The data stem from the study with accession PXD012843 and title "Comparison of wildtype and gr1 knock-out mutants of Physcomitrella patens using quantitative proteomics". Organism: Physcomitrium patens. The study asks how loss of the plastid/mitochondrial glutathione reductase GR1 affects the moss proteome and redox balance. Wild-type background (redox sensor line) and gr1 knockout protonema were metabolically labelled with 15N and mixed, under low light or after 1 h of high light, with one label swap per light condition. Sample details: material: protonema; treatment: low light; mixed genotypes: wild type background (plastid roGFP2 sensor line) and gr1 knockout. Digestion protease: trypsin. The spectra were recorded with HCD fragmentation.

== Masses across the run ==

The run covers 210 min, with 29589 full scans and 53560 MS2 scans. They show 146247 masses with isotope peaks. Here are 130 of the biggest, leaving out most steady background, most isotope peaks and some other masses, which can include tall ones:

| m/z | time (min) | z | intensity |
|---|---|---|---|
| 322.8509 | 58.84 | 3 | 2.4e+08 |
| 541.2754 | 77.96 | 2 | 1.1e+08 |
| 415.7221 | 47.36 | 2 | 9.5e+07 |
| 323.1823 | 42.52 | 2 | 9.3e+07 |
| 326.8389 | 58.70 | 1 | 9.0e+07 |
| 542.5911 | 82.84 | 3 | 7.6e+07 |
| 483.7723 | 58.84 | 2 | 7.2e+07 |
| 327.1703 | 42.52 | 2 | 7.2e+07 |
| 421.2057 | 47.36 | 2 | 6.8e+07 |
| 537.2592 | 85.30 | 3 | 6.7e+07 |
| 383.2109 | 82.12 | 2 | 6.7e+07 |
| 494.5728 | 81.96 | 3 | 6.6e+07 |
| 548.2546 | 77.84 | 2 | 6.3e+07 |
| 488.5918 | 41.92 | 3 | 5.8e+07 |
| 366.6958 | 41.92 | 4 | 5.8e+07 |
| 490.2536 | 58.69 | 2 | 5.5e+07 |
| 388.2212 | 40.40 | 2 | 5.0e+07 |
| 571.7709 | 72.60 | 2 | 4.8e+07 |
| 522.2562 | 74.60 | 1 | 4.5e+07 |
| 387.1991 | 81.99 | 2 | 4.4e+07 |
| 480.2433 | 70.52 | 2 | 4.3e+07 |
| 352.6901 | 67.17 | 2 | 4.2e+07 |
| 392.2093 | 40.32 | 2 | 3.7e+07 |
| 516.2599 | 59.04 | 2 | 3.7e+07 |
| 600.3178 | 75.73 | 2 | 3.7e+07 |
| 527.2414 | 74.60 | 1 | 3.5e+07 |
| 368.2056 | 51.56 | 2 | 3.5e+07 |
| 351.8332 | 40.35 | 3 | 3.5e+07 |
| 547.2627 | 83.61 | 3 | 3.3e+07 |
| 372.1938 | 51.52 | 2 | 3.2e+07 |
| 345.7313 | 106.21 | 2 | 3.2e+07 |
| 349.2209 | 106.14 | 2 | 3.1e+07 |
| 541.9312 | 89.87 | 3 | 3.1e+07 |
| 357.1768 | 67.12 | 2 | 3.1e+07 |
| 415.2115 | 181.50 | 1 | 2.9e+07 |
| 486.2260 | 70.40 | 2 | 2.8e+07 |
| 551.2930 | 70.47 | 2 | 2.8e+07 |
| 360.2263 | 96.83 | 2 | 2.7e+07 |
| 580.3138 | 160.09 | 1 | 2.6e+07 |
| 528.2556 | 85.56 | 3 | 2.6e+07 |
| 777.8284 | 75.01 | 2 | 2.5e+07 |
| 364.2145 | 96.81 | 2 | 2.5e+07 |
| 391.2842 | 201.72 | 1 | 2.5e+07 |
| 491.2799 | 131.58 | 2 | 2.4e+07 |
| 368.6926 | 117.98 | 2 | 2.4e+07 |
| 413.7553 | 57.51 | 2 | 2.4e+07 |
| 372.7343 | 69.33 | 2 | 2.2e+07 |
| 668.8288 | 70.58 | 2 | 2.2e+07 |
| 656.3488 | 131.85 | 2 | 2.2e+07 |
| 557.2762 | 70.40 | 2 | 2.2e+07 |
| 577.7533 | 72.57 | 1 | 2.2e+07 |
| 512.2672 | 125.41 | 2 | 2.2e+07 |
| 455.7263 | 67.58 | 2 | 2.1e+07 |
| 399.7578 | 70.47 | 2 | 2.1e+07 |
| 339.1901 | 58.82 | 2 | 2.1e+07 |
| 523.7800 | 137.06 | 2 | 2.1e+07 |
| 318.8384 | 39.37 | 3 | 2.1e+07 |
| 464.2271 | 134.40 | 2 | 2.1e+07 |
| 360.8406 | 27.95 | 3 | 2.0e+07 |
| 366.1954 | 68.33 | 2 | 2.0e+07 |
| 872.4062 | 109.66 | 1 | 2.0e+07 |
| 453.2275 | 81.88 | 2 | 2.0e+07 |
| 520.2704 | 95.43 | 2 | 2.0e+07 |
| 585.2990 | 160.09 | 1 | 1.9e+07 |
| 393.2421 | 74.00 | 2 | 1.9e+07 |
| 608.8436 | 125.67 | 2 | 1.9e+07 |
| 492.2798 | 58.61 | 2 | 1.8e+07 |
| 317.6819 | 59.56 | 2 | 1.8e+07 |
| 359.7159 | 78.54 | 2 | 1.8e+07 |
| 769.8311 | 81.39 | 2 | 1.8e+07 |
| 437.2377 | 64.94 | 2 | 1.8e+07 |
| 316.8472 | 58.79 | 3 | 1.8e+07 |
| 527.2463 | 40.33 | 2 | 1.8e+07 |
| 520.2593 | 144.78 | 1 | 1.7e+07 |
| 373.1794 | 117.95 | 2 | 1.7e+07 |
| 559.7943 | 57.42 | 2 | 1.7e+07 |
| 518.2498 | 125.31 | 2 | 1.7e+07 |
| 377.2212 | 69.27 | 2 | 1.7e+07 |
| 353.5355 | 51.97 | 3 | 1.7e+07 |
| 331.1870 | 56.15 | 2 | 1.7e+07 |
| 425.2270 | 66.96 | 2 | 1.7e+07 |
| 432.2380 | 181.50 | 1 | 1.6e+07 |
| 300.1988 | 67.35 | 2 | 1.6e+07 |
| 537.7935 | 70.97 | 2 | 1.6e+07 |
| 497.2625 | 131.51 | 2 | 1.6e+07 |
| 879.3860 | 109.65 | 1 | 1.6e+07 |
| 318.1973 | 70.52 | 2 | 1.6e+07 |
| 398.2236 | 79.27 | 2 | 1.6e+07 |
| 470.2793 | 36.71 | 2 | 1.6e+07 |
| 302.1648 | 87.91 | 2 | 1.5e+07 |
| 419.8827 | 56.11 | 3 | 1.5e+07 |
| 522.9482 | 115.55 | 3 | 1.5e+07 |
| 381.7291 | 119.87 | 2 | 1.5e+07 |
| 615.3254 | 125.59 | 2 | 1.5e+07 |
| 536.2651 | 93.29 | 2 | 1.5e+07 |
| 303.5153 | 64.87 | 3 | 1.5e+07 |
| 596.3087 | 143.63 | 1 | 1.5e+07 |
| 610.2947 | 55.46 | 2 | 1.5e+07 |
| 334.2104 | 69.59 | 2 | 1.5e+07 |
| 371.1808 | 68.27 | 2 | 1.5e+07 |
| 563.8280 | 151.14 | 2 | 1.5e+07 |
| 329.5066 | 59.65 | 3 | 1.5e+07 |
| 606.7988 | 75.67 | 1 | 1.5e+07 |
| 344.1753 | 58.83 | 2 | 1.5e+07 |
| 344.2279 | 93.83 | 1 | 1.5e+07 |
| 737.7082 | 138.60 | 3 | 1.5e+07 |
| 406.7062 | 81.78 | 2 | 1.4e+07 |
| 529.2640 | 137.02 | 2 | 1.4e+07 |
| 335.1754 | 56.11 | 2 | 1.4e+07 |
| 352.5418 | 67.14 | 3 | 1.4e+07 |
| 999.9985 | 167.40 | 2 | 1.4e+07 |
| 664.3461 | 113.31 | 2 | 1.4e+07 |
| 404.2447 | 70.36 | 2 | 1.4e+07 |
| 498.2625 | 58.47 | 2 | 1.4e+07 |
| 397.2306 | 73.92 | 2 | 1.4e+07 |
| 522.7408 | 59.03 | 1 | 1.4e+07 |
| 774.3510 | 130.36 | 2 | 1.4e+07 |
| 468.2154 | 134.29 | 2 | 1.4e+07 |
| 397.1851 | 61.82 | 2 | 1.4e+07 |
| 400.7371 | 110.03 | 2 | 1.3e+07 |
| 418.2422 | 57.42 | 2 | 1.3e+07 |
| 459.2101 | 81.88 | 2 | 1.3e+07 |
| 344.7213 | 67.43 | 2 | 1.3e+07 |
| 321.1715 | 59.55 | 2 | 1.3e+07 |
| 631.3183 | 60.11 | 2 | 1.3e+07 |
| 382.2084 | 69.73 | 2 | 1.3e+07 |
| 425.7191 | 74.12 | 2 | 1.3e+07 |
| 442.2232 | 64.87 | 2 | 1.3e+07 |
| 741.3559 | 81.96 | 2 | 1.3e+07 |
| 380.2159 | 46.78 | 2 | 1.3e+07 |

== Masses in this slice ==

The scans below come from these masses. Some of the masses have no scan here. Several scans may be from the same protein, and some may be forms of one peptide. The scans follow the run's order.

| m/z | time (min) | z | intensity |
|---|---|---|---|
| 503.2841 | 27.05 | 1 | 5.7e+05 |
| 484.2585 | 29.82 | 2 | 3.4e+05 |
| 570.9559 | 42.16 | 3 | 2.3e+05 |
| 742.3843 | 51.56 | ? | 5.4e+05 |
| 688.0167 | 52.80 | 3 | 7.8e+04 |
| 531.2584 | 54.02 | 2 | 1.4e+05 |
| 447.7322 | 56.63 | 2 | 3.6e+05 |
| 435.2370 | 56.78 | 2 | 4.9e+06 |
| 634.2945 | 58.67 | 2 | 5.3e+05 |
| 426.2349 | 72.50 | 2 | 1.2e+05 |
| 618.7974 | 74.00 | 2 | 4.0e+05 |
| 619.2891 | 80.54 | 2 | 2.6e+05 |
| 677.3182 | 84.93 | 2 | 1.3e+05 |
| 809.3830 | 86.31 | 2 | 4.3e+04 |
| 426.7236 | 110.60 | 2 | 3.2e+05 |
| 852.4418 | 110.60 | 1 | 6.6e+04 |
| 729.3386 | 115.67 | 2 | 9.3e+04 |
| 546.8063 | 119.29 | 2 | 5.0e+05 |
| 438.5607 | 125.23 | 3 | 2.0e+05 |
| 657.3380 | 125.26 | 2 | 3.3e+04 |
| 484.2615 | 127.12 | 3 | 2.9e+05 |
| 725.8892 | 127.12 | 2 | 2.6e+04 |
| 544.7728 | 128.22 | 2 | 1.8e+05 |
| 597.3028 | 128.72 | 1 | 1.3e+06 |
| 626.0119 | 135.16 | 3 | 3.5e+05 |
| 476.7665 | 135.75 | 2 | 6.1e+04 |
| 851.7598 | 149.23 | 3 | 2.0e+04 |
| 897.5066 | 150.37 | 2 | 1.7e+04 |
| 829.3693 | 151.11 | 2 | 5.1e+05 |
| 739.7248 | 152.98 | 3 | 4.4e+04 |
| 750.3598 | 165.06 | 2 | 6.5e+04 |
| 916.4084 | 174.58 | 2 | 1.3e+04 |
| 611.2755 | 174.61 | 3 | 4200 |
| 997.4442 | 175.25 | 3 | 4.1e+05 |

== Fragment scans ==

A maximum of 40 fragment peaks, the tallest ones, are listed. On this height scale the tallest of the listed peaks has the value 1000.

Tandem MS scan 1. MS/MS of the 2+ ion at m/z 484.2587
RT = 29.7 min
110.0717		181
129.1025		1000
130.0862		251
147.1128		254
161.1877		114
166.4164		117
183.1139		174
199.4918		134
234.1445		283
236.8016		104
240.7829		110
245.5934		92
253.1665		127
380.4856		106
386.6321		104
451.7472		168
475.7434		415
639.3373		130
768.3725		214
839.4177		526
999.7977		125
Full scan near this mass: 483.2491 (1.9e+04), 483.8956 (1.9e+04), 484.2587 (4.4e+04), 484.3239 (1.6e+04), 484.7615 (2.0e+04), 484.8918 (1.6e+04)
Peptide call: KAEEYLSK
How sure: 0.99
Next best: none
Annotation:
110.0717		181 none
129.1025		1000 y1-H2O
130.0862		251 y1-NH3
147.1128		254 y1
161.1877		114 none
166.4164		117 none
183.1139		174 b2-NH3
199.4918		134 none
234.1445		283 y2
236.8016		104 none
240.7829		110 none
245.5934		92 none
253.1665		127 none
380.4856		106 none
386.6321		104 none
451.7472		168 none
475.7434		415 precursor-NH3++
639.3373		130 y5
768.3725		214 y6
839.4177		526 y7
999.7977		125 none

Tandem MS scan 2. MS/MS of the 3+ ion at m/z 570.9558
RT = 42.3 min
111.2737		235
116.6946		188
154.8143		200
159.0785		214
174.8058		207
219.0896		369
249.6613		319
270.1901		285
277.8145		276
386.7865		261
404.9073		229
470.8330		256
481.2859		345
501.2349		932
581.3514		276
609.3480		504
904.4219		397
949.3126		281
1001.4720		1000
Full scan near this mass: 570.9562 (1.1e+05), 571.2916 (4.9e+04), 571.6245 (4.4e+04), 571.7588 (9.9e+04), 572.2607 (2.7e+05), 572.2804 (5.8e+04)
Peptide call: RLPNQTPGAEEQQSR
How sure: 0.90
Next best: none
Annotation:
111.2737		235 none
116.6946		188 none
154.8143		200 none
159.0785		214 none
174.8058		207 none
219.0896		369 none
249.6613		319 none
270.1901		285 b2
277.8145		276 none
386.7865		261 none
404.9073		229 none
470.8330		256 none
481.2859		345 b4
501.2349		932 y9++
581.3514		276 a5
609.3480		504 b5
904.4219		397 y8
949.3126		281 none
1001.4720		1000 y9

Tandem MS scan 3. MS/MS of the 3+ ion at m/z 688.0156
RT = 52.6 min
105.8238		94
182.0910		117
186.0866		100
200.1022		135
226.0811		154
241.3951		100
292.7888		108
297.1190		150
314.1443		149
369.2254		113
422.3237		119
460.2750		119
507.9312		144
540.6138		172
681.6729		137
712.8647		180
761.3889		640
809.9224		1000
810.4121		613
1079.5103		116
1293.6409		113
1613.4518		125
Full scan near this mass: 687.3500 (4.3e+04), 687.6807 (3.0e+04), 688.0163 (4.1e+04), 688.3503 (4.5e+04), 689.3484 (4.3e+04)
Peptide call: QANQPPPASGSGAATEARPPR as its M+2 isotope
How sure: 0.90
Next best: none
Annotation:
105.8238		94 none
182.0910		117 b2-H2O
186.0866		100 AN internal
200.1022		135 b2
226.0811		154 none
241.3951		100 none
292.7888		108 none
297.1190		150 b3-NH3
314.1443		149 b3
369.2254		113 y3
422.3237		119 none
460.2750		119 none
507.9312		144 none
540.6138		172 none
681.6729		137 precursor-NH3+++
712.8647		180 y15++
761.3889		640 y16++
809.9224		1000 y17++
810.4121		613 none
1079.5103		116 none
1293.6409		113 none
1613.4518		125 none

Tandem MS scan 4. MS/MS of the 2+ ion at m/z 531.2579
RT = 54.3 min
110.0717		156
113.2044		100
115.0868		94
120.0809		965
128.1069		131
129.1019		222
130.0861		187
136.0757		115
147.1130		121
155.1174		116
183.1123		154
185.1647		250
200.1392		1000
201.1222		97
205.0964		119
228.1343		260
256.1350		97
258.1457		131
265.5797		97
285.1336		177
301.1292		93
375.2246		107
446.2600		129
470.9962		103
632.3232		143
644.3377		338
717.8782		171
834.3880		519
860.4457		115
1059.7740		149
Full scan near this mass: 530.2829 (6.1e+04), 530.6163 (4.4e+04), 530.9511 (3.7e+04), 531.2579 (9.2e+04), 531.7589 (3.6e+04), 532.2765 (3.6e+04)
Peptide call: NLSDADAVEK
How sure: 0.99
Next best: none
Annotation:
110.0717		156 none
113.2044		100 none
115.0868		94 none
120.0809		965 none
128.1069		131 none
129.1019		222 y1-H2O
130.0861		187 y1-NH3
136.0757		115 none
147.1130		121 y1
155.1174		116 none
183.1123		154 LS-H2O internal
185.1647		250 none
200.1392		1000 a2
201.1222		97 LS internal
205.0964		119 none
228.1343		260 b2
256.1350		97 none
258.1457		131 y2-H2O
265.5797		97 none
285.1336		177 none
301.1292		93 none
375.2246		107 y3
446.2600		129 y4
470.9962		103 none
632.3232		143 y6
644.3377		338 none
717.8782		171 none
834.3880		519 y8
860.4457		115 none
1059.7740		149 none

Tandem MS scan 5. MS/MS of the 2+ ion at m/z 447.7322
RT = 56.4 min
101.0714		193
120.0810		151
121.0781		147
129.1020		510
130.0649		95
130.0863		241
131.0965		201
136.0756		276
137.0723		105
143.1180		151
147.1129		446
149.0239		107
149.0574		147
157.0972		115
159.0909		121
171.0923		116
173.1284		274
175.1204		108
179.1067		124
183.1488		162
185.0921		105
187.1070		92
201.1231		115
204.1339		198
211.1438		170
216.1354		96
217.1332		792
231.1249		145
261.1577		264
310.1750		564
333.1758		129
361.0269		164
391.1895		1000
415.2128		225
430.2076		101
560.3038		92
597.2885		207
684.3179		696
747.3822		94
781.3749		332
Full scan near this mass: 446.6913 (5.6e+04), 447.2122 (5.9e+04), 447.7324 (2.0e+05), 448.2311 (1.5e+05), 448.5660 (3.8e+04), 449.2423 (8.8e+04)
Peptide call: LPSASEYK
How sure: 0.99
Next best: none
Annotation:
101.0714		193 none
120.0810		151 none
121.0781		147 none
129.1020		510 y1-H2O
130.0649		95 none
130.0863		241 y1-NH3
131.0965		201 none
136.0756		276 imm Y
137.0723		105 none
143.1180		151 none
147.1129		446 y1
149.0239		107 none
149.0574		147 none
157.0972		115 PS-CO internal
159.0909		121 none
171.0923		116 none
173.1284		274 none
175.1204		108 none
179.1067		124 none
183.1488		162 a2
185.0921		105 PS internal
187.1070		92 none
201.1231		115 none
204.1339		198 none
211.1438		170 b2
216.1354		96 none
217.1332		792 none
231.1249		145 none
261.1577		264 none
310.1750		564 y2
333.1758		129 none
361.0269		164 none
391.1895		1000 y7++
415.2128		225 none
430.2076		101 none
560.3038		92 none
597.2885		207 y5
684.3179		696 y6
747.3822		94 none
781.3749		332 y7

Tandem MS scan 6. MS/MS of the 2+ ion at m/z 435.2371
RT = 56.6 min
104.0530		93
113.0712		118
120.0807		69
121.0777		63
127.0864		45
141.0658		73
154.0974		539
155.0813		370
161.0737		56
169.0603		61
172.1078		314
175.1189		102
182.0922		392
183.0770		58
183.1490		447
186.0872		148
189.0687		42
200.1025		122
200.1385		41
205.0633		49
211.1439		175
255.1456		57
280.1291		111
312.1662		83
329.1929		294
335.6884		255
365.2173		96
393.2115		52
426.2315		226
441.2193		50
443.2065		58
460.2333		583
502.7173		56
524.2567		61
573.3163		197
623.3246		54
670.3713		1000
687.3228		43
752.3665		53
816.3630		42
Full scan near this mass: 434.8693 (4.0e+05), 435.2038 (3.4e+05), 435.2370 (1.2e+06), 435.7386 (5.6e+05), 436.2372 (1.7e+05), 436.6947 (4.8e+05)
Peptide call: QAPIMGPR
How sure: 0.99
Next best: none
Annotation:
104.0530		93 imm M
113.0712		118 none
120.0807		69 none
121.0777		63 none
127.0864		45 GP-CO internal
141.0658		73 none
154.0974		539 none
155.0813		370 GP internal
161.0737		56 MG-CO internal
169.0603		61 none
172.1078		314 a2
175.1189		102 y1
182.0922		392 b2-H2O
183.0770		58 b2-NH3
183.1490		447 PI-CO internal
186.0872		148 none
189.0687		42 MG internal
200.1025		122 b2
200.1385		41 none
205.0633		49 none
211.1439		175 PI internal
255.1456		57 y2-NH3
280.1291		111 b3-NH3
312.1662		83 y3-NH3
329.1929		294 y3
335.6884		255 y6++
365.2173		96 none
393.2115		52 b4-NH3
426.2315		226 precursor-H2O++
441.2193		50 none
443.2065		58 y4-NH3
460.2333		583 y4
502.7173		56 none
524.2567		61 b5-NH3
573.3163		197 y5
623.3246		54 none
670.3713		1000 y6
687.3228		43 none
752.3665		53 none
816.3630		42 none

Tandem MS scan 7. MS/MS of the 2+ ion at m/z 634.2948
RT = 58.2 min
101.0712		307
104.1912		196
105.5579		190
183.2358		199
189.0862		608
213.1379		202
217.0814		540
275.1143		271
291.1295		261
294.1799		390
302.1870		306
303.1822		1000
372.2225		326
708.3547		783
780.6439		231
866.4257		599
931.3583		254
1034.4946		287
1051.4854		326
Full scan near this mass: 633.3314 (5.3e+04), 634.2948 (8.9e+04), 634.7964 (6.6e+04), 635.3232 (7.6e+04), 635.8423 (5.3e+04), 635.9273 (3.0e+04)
Peptide call: SEGQGTPTTDFK
How sure: 0.90
Next best: none
Annotation:
101.0712		307 imm Q
104.1912		196 none
105.5579		190 none
183.2358		199 none
189.0862		608 a2
213.1379		202 none
217.0814		540 b2
275.1143		271 none
291.1295		261 none
294.1799		390 y2
302.1870		306 none
303.1822		1000 none
372.2225		326 none
708.3547		783 y6
780.6439		231 none
866.4257		599 y8
931.3583		254 none
1034.4946		287 none
1051.4854		326 none

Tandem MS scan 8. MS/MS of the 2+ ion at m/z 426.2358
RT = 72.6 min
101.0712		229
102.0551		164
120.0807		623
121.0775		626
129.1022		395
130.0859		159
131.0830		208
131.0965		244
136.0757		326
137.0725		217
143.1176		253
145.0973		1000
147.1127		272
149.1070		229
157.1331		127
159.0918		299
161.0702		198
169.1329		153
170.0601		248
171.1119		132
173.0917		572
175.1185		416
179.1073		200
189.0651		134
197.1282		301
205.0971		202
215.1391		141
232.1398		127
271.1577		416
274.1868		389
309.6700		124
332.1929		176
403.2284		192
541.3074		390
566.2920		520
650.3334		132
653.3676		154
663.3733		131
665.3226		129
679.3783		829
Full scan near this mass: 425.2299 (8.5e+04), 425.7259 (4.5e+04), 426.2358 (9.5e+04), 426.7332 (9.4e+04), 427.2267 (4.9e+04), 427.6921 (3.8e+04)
Peptide call: TALYEVR
How sure: 0.99
Next best: none
Annotation:
101.0712		229 none
102.0551		164 imm E
120.0807		623 none
121.0775		626 none
129.1022		395 none
130.0859		159 none
131.0830		208 none
131.0965		244 none
136.0757		326 imm Y
137.0725		217 none
143.1176		253 none
145.0973		1000 a2
147.1127		272 none
149.1070		229 none
157.1331		127 none
159.0918		299 none
161.0702		198 none
169.1329		153 none
170.0601		248 none
171.1119		132 none
173.0917		572 b2
175.1185		416 y1
179.1073		200 none
189.0651		134 none
197.1282		301 none
205.0971		202 none
215.1391		141 none
232.1398		127 none
271.1577		416 none
274.1868		389 y2
309.6700		124 none
332.1929		176 none
403.2284		192 y3
541.3074		390 none
566.2920		520 y4
650.3334		132 none
653.3676		154 none
663.3733		131 none
665.3226		129 none
679.3783		829 y5

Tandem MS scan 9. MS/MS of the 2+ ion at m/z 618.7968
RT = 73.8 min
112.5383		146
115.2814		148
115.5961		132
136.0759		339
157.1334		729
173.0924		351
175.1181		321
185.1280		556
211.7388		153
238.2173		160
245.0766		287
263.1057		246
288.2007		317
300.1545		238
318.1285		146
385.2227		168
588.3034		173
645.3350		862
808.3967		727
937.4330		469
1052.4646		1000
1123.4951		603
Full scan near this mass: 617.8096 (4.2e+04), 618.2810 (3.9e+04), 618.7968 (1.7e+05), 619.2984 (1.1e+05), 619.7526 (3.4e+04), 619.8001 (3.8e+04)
Peptide call: IADEYGNGEIR
How sure: 0.99
Next best: none
Annotation:
112.5383		146 none
115.2814		148 none
115.5961		132 none
136.0759		339 imm Y
157.1334		729 a2
173.0924		351 none
175.1181		321 y1
185.1280		556 b2
211.7388		153 none
238.2173		160 none
245.0766		287 DE internal
263.1057		246 none
288.2007		317 y2
300.1545		238 b3
318.1285		146 none
385.2227		168 none
588.3034		173 y5
645.3350		862 y6
808.3967		727 y7
937.4330		469 y8
1052.4646		1000 y9
1123.4951		603 y10

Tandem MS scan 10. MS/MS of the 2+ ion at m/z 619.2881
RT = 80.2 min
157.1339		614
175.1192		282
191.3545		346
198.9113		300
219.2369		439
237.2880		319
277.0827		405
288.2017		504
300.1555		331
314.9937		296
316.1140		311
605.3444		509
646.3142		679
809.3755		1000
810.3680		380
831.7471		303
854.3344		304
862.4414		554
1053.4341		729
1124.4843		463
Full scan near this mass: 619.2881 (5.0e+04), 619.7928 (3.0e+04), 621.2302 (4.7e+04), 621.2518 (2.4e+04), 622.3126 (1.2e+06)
Relative to scan 9, the neutral mass is about 0.98 Da heavier. The peaks in common include that scan's b3, y1 and y2. Shifted by that mass: scan 9's y6 to 646.3142, y7 to 809.3755, y9 to 1053.4341, y10 to 1124.4843.
Peptide call: IADEYGN[+0.9840]GEIR
How sure: 0.85
Next best: none
Annotation:
157.1339		614 a2
175.1192		282 y1
191.3545		346 none
198.9113		300 none
219.2369		439 none
237.2880		319 none
277.0827		405 none
288.2017		504 y2
300.1555		331 b3
314.9937		296 none
316.1140		311 ADE internal
605.3444		509 none
646.3142		679 y6
809.3755		1000 y7
810.3680		380 none
831.7471		303 none
854.3344		304 none
862.4414		554 none
1053.4341		729 y9
1124.4843		463 y10

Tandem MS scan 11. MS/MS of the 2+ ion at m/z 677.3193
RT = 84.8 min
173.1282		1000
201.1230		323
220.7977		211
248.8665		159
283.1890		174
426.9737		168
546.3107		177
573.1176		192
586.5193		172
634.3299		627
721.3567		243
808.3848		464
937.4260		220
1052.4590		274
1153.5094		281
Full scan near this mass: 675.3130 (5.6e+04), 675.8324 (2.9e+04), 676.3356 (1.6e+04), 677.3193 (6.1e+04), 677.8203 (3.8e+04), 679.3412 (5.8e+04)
Peptide call: SITDESSPTFNR
How sure: 0.99
Next best: none
Annotation:
173.1282		1000 a2
201.1230		323 b2
220.7977		211 none
248.8665		159 none
283.1890		174 none
426.9737		168 none
546.3107		177 none
573.1176		192 none
586.5193		172 none
634.3299		627 y5
721.3567		243 y6
808.3848		464 y7
937.4260		220 y8
1052.4590		274 y9
1153.5094		281 y10

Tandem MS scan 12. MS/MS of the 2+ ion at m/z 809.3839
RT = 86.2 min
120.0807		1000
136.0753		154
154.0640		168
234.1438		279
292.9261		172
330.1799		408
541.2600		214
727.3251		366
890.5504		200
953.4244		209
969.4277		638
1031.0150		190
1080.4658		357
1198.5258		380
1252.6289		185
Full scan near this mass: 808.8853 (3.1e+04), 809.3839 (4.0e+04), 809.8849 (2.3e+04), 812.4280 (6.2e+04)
Peptide call: LSFATQGGQGEGSYSK as its M+1 isotope
How sure: 0.90
Next best: none
Annotation:
120.0807		1000 imm F
136.0753		154 imm Y
154.0640		168 none
234.1438		279 y2
292.9261		172 none
330.1799		408 b3-H2O
541.2600		214 y5
727.3251		366 y7
890.5504		200 none
953.4244		209 none
969.4277		638 y10
1031.0150		190 none
1080.4658		357 y11-NH3
1198.5258		380 y12
1252.6289		185 none

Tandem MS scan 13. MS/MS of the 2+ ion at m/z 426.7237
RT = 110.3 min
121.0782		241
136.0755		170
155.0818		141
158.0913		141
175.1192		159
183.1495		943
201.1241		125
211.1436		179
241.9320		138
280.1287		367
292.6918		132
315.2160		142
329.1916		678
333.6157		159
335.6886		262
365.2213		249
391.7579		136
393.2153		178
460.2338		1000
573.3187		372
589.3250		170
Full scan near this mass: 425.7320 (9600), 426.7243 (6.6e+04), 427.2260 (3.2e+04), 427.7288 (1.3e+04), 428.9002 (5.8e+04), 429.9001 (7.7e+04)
Against scan 6, the neutral mass is about 17.03 Da lighter. Recurring here: that scan's y1, y3, y4, y5 and y6++.
Peptide call: [-17.0265]-QAPIMGPR
How sure: 0.99
Next best: none
Annotation:
121.0782		241 none
136.0755		170 none
155.0818		141 a2
158.0913		141 y1-NH3
175.1192		159 y1
183.1495		943 PI-CO internal
201.1241		125 none
211.1436		179 PI internal
241.9320		138 none
280.1287		367 b3
292.6918		132 none
315.2160		142 none
329.1916		678 y3
333.6157		159 none
335.6886		262 y6++
365.2213		249 a4
391.7579		136 none
393.2153		178 b4
460.2338		1000 y4
573.3187		372 y5
589.3250		170 none

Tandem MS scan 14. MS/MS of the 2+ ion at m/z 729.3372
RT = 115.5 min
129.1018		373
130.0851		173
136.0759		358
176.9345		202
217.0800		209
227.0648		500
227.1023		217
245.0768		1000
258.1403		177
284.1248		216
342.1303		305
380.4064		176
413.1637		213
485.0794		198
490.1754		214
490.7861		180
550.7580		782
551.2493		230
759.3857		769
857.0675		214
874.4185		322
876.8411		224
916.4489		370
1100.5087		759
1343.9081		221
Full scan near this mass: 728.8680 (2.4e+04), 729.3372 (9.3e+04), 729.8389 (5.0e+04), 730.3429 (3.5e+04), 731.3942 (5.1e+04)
Peptide call: EDIPEDPTGELDK
How sure: 0.90
Next best: none
Annotation:
129.1018		373 y1-H2O
130.0851		173 y1-NH3
136.0759		358 none
176.9345		202 none
217.0800		209 a2
227.0648		500 b2-H2O
227.1023		217 PE internal
245.0768		1000 b2
258.1403		177 none
284.1248		216 none
342.1303		305 PED internal
380.4064		176 none
413.1637		213 none
485.0794		198 none
490.1754		214 none
490.7861		180 none
550.7580		782 y10++
551.2493		230 none
759.3857		769 y7
857.0675		214 none
874.4185		322 y8
876.8411		224 none
916.4489		370 none
1100.5087		759 y10
1343.9081		221 none

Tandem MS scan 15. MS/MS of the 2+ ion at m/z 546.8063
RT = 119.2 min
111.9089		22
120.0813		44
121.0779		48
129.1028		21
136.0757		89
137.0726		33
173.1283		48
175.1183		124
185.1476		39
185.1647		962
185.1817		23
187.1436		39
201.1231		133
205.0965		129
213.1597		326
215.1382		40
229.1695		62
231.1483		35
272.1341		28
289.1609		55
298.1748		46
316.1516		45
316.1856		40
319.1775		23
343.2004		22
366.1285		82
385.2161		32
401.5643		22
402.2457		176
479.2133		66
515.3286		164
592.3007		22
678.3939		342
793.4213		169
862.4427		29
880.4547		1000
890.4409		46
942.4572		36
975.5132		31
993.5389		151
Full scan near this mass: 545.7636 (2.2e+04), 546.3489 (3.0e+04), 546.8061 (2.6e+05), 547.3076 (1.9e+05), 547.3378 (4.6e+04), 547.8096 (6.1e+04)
Peptide call: VLSDYIINR
How sure: 0.99
Next best: none
Annotation:
111.9089		22 none
120.0813		44 none
121.0779		48 none
129.1028		21 none
136.0757		89 imm Y
137.0726		33 none
173.1283		48 LS-CO internal
175.1183		124 y1
185.1476		39 none
185.1647		962 a2
185.1817		23 none
187.1436		39 none
201.1231		133 LS internal
205.0965		129 none
213.1597		326 b2
215.1382		40 none
229.1695		62 none
231.1483		35 none
272.1341		28 y2-NH3
289.1609		55 y2
298.1748		46 none
316.1516		45 LSD internal
316.1856		40 none
319.1775		23 none
343.2004		22 none
366.1285		82 SDY internal
385.2161		32 y3-NH3
401.5643		22 none
402.2457		176 y3
479.2133		66 LSDY internal
515.3286		164 y4
592.3007		22 none
678.3939		342 y5
793.4213		169 y6
862.4427		29 y7-H2O
880.4547		1000 y7
890.4409		46 none
942.4572		36 none
975.5132		31 y8-H2O
993.5389		151 y8

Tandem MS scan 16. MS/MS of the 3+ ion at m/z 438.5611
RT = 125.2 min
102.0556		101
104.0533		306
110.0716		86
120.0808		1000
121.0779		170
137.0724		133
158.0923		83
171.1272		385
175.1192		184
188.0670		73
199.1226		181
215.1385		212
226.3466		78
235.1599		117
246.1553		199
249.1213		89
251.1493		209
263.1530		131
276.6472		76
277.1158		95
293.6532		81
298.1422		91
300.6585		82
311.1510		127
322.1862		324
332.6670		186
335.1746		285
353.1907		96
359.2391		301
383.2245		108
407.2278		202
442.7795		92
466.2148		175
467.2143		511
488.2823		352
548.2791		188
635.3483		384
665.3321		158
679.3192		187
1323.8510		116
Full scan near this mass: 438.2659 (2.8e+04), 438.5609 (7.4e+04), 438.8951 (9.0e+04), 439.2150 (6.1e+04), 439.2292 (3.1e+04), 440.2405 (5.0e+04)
Peptide call: LHAPEMFELAR
How sure: 0.99
Next best: none
Annotation:
102.0556		101 imm E
104.0533		306 imm M
110.0716		86 imm H
120.0808		1000 imm F
121.0779		170 none
137.0724		133 none
158.0923		83 y1-NH3
171.1272		385 none
175.1192		184 y1
188.0670		73 none
199.1226		181 none
215.1385		212 none
226.3466		78 none
235.1599		117 none
246.1553		199 y2
249.1213		89 FE-CO internal
251.1493		209 b2
263.1530		131 none
276.6472		76 none
277.1158		95 FE internal
293.6532		81 none
298.1422		91 none
300.6585		82 none
311.1510		127 none
322.1862		324 b3
332.6670		186 none
335.1746		285 none
353.1907		96 none
359.2391		301 y3
383.2245		108 none
407.2278		202 none
442.7795		92 none
466.2148		175 none
467.2143		511 none
488.2823		352 y4
548.2791		188 b5
635.3483		384 y5
665.3321		158 none
679.3192		187 b6
1323.8510		116 none

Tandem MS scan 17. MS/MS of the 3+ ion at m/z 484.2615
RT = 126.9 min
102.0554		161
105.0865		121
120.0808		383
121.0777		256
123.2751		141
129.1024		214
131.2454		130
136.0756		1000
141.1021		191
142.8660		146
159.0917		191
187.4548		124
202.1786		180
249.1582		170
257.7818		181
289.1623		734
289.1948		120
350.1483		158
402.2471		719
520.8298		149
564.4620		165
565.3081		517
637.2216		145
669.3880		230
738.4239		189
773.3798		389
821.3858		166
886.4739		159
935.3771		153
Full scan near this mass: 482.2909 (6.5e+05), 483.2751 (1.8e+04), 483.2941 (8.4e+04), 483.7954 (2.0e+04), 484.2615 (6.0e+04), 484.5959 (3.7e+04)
Peptide call: KPVEGFDIYLGGR
How sure: 0.90
Next best: none
Annotation:
102.0554		161 imm E
105.0865		121 none
120.0808		383 imm F
121.0777		256 none
123.2751		141 none
129.1024		214 none
131.2454		130 none
136.0756		1000 imm Y
141.1021		191 none
142.8660		146 none
159.0917		191 none
187.4548		124 none
202.1786		180 none
249.1582		170 none
257.7818		181 none
289.1623		734 y3
289.1948		120 none
350.1483		158 none
402.2471		719 y4
520.8298		149 none
564.4620		165 none
565.3081		517 y5
637.2216		145 none
669.3880		230 none
738.4239		189 none
773.3798		389 b7
821.3858		166 none
886.4739		159 b8
935.3771		153 none

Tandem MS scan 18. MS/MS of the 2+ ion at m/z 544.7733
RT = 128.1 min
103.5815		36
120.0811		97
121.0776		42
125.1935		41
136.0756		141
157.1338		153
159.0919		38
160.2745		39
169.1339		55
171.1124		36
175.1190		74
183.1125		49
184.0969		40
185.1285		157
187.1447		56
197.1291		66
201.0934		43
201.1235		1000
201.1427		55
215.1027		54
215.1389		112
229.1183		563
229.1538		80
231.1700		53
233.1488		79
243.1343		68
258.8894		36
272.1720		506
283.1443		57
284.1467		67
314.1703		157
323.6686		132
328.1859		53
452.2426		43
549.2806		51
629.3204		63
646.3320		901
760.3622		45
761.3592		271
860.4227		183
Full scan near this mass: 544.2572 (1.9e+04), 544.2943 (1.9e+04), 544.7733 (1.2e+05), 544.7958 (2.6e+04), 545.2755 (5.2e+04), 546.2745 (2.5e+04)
Peptide call: DLVDPSWTR
How sure: 0.99
Next best: none
Annotation:
103.5815		36 none
120.0811		97 none
121.0776		42 none
125.1935		41 none
136.0756		141 none
157.1338		153 none
159.0919		38 imm W
160.2745		39 none
169.1339		55 none
171.1124		36 none
175.1190		74 y1
183.1125		49 none
184.0969		40 none
185.1285		157 none
187.1447		56 none
197.1291		66 none
201.0934		43 none
201.1235		1000 a2
201.1427		55 none
215.1027		54 VD internal
215.1389		112 none
229.1183		563 b2
229.1538		80 none
231.1700		53 none
233.1488		79 none
243.1343		68 none
258.8894		36 none
272.1720		506 none
283.1443		57 none
284.1467		67 none
314.1703		157 none
323.6686		132 y5++
328.1859		53 b3
452.2426		43 none
549.2806		51 y4
629.3204		63 none
646.3320		901 y5
760.3622		45 none
761.3592		271 y6
860.4227		183 y7

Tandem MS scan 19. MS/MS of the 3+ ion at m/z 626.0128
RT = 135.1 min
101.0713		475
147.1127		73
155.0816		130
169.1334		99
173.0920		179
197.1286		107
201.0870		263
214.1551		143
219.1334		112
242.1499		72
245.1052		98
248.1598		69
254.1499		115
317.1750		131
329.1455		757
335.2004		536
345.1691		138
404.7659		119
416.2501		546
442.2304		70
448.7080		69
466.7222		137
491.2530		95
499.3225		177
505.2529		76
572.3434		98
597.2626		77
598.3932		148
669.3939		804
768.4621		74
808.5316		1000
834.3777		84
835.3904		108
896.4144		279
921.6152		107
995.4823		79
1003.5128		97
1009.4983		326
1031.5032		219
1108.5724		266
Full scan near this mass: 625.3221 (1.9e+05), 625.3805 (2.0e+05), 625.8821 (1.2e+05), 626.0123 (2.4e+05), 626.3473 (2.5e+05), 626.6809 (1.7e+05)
Peptide call: IGSDSHLGELVVPGVPATK
How sure: 0.99
Next best: none
Annotation:
101.0713		475 none
147.1127		73 y1
155.0816		130 none
169.1334		99 none
173.0920		179 none
197.1286		107 none
201.0870		263 none
214.1551		143 none
219.1334		112 none
242.1499		72 none
245.1052		98 none
248.1598		69 y2
254.1499		115 VPG internal
317.1750		131 none
329.1455		757 none
335.2004		536 y7++
345.1691		138 none
404.7659		119 none
416.2501		546 y4
442.2304		70 none
448.7080		69 b9++
466.7222		137 none
491.2530		95 none
499.3225		177 none
505.2529		76 b10++
572.3434		98 y6
597.2626		77 b6
598.3932		148 none
669.3939		804 y7
768.4621		74 y8
808.5316		1000 none
834.3777		84 none
835.3904		108 none
896.4144		279 b9
921.6152		107 none
995.4823		79 none
1003.5128		97 none
1009.4983		326 b10
1031.5032		219 none
1108.5724		266 b11

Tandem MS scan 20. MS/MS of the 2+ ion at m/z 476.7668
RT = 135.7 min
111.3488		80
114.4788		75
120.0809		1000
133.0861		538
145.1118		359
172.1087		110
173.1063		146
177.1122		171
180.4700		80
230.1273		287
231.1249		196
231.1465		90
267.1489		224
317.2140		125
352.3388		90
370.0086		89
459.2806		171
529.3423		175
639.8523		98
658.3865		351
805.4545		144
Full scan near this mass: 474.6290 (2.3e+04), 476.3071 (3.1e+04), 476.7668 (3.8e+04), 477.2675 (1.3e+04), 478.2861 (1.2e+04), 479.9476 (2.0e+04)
Peptide call: FFEAIGIR
How sure: 0.85
Next best: none
Annotation:
111.3488		80 none
114.4788		75 none
120.0809		1000 imm F
133.0861		538 none
145.1118		359 none
172.1087		110 none
173.1063		146 none
177.1122		171 none
180.4700		80 none
230.1273		287 none
231.1249		196 none
231.1465		90 none
267.1489		224 a2
317.2140		125 none
352.3388		90 none
370.0086		89 none
459.2806		171 none
529.3423		175 y5
639.8523		98 none
658.3865		351 y6
805.4545		144 y7

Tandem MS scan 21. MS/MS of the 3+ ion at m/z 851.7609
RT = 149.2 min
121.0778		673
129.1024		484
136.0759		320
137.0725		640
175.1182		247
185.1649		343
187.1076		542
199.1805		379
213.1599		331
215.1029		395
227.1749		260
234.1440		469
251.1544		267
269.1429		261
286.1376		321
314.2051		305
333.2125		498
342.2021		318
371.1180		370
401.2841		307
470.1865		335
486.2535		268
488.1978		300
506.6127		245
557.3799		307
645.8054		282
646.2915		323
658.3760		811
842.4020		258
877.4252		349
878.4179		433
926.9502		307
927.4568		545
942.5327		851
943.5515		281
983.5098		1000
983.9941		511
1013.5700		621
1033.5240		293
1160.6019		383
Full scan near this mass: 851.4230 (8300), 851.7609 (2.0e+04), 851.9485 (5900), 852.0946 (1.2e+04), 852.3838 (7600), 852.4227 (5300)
Peptide call: VDGDTVLVADVSSNFC[+57.0215]SKPIDVSK as its M+1 isotope
How sure: 0.90
Next best: none
Annotation:
121.0778		673 none
129.1024		484 y1-H2O
136.0759		320 none
137.0725		640 none
175.1182		247 none
185.1649		343 none
187.1076		542 a2
199.1805		379 none
213.1599		331 none
215.1029		395 b2
227.1749		260 none
234.1440		469 y2
251.1544		267 none
269.1429		261 none
286.1376		321 VAD internal
314.2051		305 TVL internal
333.2125		498 y3
342.2021		318 none
371.1180		370 none
401.2841		307 none
470.1865		335 b5-H2O
486.2535		268 none
488.1978		300 b5
506.6127		245 none
557.3799		307 none
645.8054		282 none
646.2915		323 none
658.3760		811 y6
842.4020		258 none
877.4252		349 y16++
878.4179		433 none
926.9502		307 y17++
927.4568		545 y17++ iso1
942.5327		851 none
943.5515		281 none
983.5098		1000 y18++
983.9941		511 none
1013.5700		621 none
1033.5240		293 y9
1160.6019		383 none

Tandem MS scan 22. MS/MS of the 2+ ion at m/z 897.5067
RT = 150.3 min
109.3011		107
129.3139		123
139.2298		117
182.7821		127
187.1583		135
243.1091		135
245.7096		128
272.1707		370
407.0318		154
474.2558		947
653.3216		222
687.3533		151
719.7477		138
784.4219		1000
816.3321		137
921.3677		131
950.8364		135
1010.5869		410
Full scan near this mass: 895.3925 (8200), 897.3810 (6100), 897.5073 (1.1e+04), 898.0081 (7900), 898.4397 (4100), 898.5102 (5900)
Peptide call: ISVEQNLILPNVPTEK
How sure: 0.60
Next best: none
Annotation:
109.3011		107 none
129.3139		123 none
139.2298		117 none
182.7821		127 none
187.1583		135 none
243.1091		135 QN internal
245.7096		128 none
272.1707		370 none
407.0318		154 none
474.2558		947 y4
653.3216		222 b6-H2O
687.3533		151 none
719.7477		138 none
784.4219		1000 b7
816.3321		137 none
921.3677		131 none
950.8364		135 none
1010.5869		410 b9

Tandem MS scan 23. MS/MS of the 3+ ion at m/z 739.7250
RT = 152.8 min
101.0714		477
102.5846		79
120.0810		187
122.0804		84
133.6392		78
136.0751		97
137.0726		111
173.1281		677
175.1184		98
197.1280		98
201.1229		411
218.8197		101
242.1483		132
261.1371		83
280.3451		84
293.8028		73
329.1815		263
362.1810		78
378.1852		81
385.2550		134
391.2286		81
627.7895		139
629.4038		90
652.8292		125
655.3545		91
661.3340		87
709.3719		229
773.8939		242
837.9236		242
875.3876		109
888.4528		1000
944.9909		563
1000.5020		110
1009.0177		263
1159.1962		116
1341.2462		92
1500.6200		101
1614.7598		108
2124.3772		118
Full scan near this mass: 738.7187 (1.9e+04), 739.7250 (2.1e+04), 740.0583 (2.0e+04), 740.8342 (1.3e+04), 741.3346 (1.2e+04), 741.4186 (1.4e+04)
Peptide call: SLQLTQELEATMETTRPIR
How sure: 0.99
Next best: none
Annotation:
101.0714		477 imm Q
102.5846		79 none
120.0810		187 none
122.0804		84 none
133.6392		78 none
136.0751		97 none
137.0726		111 none
173.1281		677 a2
175.1184		98 y1
197.1280		98 none
201.1229		411 b2
218.8197		101 none
242.1483		132 LQ internal
261.1371		83 none
280.3451		84 none
293.8028		73 none
329.1815		263 b3
362.1810		78 none
378.1852		81 none
385.2550		134 y3
391.2286		81 none
627.7895		139 none
629.4038		90 none
652.8292		125 y11++
655.3545		91 none
661.3340		87 none
709.3719		229 y12++
773.8939		242 y13++
837.9236		242 y14++
875.3876		109 none
888.4528		1000 y15++
944.9909		563 y16++
1000.5020		110 y17-NH3++
1009.0177		263 y17++
1159.1962		116 none
1341.2462		92 none
1500.6200		101 none
1614.7598		108 none
2124.3772		118 none

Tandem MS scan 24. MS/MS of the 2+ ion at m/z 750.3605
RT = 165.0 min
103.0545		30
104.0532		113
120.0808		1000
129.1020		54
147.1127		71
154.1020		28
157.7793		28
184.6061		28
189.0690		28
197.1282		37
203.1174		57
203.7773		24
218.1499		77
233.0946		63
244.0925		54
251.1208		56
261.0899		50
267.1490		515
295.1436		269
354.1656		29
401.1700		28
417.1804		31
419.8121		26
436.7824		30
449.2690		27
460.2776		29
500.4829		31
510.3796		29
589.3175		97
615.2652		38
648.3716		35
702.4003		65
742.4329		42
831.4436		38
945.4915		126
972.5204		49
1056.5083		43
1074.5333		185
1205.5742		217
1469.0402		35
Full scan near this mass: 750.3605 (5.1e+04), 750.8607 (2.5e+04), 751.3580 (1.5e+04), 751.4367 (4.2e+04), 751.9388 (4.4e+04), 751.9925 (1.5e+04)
Peptide call: FFMENEIEELAK
How sure: 0.99
Next best: none
Annotation:
103.0545		30 none
104.0532		113 imm M
120.0808		1000 imm F
129.1020		54 y1-H2O
147.1127		71 y1
154.1020		28 none
157.7793		28 none
184.6061		28 none
189.0690		28 none
197.1282		37 none
203.1174		57 none
203.7773		24 none
218.1499		77 y2
233.0946		63 ME-CO internal
244.0925		54 EN internal
251.1208		56 none
261.0899		50 ME internal
267.1490		515 a2
295.1436		269 b2
354.1656		29 none
401.1700		28 none
417.1804		31 none
419.8121		26 none
436.7824		30 none
449.2690		27 none
460.2776		29 y4
500.4829		31 none
510.3796		29 none
589.3175		97 y5
615.2652		38 none
648.3716		35 none
702.4003		65 y6
742.4329		42 none
831.4436		38 y7
945.4915		126 y8
972.5204		49 none
1056.5083		43 y9-H2O
1074.5333		185 y9
1205.5742		217 y10
1469.0402		35 none

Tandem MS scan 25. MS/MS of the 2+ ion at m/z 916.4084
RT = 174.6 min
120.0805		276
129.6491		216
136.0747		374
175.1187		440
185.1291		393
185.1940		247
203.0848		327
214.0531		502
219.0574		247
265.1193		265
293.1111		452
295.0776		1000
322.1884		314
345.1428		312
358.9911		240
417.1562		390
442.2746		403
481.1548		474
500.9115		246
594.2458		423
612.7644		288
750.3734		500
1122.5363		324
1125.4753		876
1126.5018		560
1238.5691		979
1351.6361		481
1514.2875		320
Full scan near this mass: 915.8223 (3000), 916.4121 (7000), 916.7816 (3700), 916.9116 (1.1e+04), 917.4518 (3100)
Peptide call: M[+15.9949]M[+15.9949]WLIDEMGIEEFR
How sure: 0.99
Next best: none
Annotation:
120.0805		276 imm F
129.6491		216 none
136.0747		374 none
175.1187		440 y1
185.1291		393 none
185.1940		247 none
203.0848		327 none
214.0531		502 none
219.0574		247 none
265.1193		265 none
293.1111		452 none
295.0776		1000 b2
322.1884		314 y2
345.1428		312 none
358.9911		240 none
417.1562		390 b3-CH4SO
442.2746		403 none
481.1548		474 b3
500.9115		246 none
594.2458		423 b4
612.7644		288 none
750.3734		500 y6
1122.5363		324 none
1125.4753		876 y9
1126.5018		560 none
1238.5691		979 y10
1351.6361		481 y11
1514.2875		320 none

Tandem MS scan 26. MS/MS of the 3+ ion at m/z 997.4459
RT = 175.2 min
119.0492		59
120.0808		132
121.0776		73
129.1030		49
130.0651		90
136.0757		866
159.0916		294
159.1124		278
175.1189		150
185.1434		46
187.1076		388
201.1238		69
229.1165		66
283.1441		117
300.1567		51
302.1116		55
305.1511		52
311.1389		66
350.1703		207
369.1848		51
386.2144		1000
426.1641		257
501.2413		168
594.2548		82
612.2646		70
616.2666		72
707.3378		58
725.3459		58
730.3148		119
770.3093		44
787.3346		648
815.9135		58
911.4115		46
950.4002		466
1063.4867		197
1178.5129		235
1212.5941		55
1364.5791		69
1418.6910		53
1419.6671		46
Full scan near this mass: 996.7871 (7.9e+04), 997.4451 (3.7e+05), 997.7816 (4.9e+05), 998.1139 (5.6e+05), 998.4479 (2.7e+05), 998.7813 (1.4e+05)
Peptide call: SVYFDLGEIDNTTGNWDLYGNDDPNR
How sure: 0.99
Next best: none
Annotation:
119.0492		59 none
120.0808		132 imm F
121.0776		73 none
129.1030		49 none
130.0651		90 none
136.0757		866 imm Y
159.0916		294 imm W
159.1124		278 a2
175.1189		150 y1
185.1434		46 none
187.1076		388 b2
201.1238		69 DL-CO internal
229.1165		66 DL internal
283.1441		117 YF-CO internal
300.1567		51 LGE internal
302.1116		55 WD internal
305.1511		52 none
311.1389		66 YF internal
350.1703		207 b3
369.1848		51 y3-NH3
386.2144		1000 y3
426.1641		257 YFD internal
501.2413		168 y4
594.2548		82 b5-H2O
612.2646		70 b5
616.2666		72 y5
707.3378		58 b6-H2O
725.3459		58 b6
730.3148		119 y6
770.3093		44 y7-NH3
787.3346		648 y7
815.9135		58 none
911.4115		46 b8
950.4002		466 y8
1063.4867		197 y9
1178.5129		235 y10
1212.5941		55 none
1364.5791		69 y11
1418.6910		53 none
1419.6671		46 none

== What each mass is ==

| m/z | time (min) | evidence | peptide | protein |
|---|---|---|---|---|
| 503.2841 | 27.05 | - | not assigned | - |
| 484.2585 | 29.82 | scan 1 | KAEEYLSK | NAD(P)-binding domain-containing protein (A9TK47) |
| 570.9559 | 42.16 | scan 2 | RLPNQTPGAEEQQSR | Uncharacterized protein (A9S7P3) |
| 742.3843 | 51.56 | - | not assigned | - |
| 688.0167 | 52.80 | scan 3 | QANQPPPASGSGAATEARPPR as its M+2 isotope | Uncharacterized protein (A9S7P3) |
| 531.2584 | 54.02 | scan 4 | NLSDADAVEK | Coatomer subunit epsilon (A9RK76) |
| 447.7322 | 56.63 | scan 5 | LPSASEYK | phosphoserine transaminase (A0A2K1K3B7) |
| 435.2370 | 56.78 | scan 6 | QAPIMGPR | a variant or close relative of Uncharacterized protein (A9SL09) |
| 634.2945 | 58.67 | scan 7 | SEGQGTPTTDFK | NAD(P)-binding domain-containing protein (A9TK47) |
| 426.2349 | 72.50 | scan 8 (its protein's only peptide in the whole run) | TALYEVR | SOUL heme-binding protein (A0A2K1KLT3) (rests on one peptide) |
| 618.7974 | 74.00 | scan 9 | IADEYGNGEIR | Nii1;2 |
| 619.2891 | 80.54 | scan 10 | IADEYGN[+0.9840]GEIR | Nii1;2 |
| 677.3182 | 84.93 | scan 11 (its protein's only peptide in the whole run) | SITDESSPTFNR | Uncharacterized protein (A0A2K1KVS8) (rests on one peptide) |
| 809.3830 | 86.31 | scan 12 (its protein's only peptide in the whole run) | LSFATQGGQGEGSYSK as its M+1 isotope | Uncharacterized protein (A0A2K1KVS8) (rests on one peptide) |
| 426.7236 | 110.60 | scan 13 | [-17.0265]-QAPIMGPR | a variant or close relative of Uncharacterized protein (A9SL09) |
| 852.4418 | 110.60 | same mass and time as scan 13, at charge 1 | [-17.0265]-QAPIMGPR | a variant or close relative of Uncharacterized protein (A9SL09) |
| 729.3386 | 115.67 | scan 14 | EDIPEDPTGELDK | Uncharacterized protein (A9S7P3) |
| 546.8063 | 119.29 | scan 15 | VLSDYIINR | Nii1;2 |
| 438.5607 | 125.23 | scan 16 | LHAPEMFELAR | Nii1;2 |
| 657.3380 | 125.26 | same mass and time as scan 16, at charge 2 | LHAPEMFELAR | Nii1;2 |
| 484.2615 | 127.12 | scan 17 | KPVEGFDIYLGGR | Nii1;2 |
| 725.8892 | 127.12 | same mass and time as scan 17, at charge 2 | KPVEGFDIYLGGR | Nii1;2 |
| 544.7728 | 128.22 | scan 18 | DLVDPSWTR | Nii1;2 |
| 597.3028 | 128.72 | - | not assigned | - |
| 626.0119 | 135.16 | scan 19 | IGSDSHLGELVVPGVPATK | Nii1;2 |
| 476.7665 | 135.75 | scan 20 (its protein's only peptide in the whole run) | FFEAIGIR | AMP-dependent synthetase/ligase domain-containing protein (A0A2K1IJR4) (rests on one peptide) |
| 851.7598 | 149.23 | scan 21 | VDGDTVLVADVSSNFC[+57.0215]SKPIDVSK as its M+1 isotope | phosphoserine transaminase (A0A2K1K3B7) |
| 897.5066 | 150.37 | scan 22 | ISVEQNLILPNVPTEK (uncertain) | Nii1;2, if the peptide is right |
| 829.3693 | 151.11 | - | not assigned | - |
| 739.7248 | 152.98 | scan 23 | SLQLTQELEATMETTRPIR | Nii1;2 |
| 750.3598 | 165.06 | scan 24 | FFMENEIEELAK | Nii1;2 |
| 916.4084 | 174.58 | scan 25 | M[+15.9949]M[+15.9949]WLIDEMGIEEFR | Nii1;2 |
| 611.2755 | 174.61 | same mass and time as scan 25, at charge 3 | M[+15.9949]M[+15.9949]WLIDEMGIEEFR | Nii1;2 |
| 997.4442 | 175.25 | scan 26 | SVYFDLGEIDNTTGNWDLYGNDDPNR | Uncharacterized protein (A9SL09) |

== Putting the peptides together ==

- Scans 1 and 7: 2 peptides of NAD(P)-binding domain-containing protein (LOC112292471, A9TK47). These scans cover residues 159-166 and 234-245 of its 255 residues.
- Scans 2, 3 and 14: 3 peptides of Uncharacterized protein (LOC112278411, A9S7P3). These scans cover residues 155-167, 232-252 and 280-294 of its 298 residues.
- Scans 5 and 21: 2 peptides of phosphoserine transaminase (LOC112286763, A0A2K1K3B7). These scans cover residues 208-215 and 242-265 of its 440 residues.
- Scans 6, 13 and 26: 2 peptides of Uncharacterized protein (LOC112286609, A9SL09) or of its close relatives.
- Scans 9, 10, 15, 16, 17, 18, 19, 23, 24 and 25: 9 peptides of Ferredoxin--nitrite reductase, chloroplastic (Nii1;2, Q4LEX0). These scans cover residues 106-117, 250-258, 357-370, 388-396, 422-443, 503-521 and 552-583 of its 602 residues. Scan 22 may belong here too.
- Scans 11 and 12: 2 peptides of Uncharacterized protein (LOC112280553, A0A2K1KVS8). These scans cover residues 12-27 and 170-181 of its 384 residues.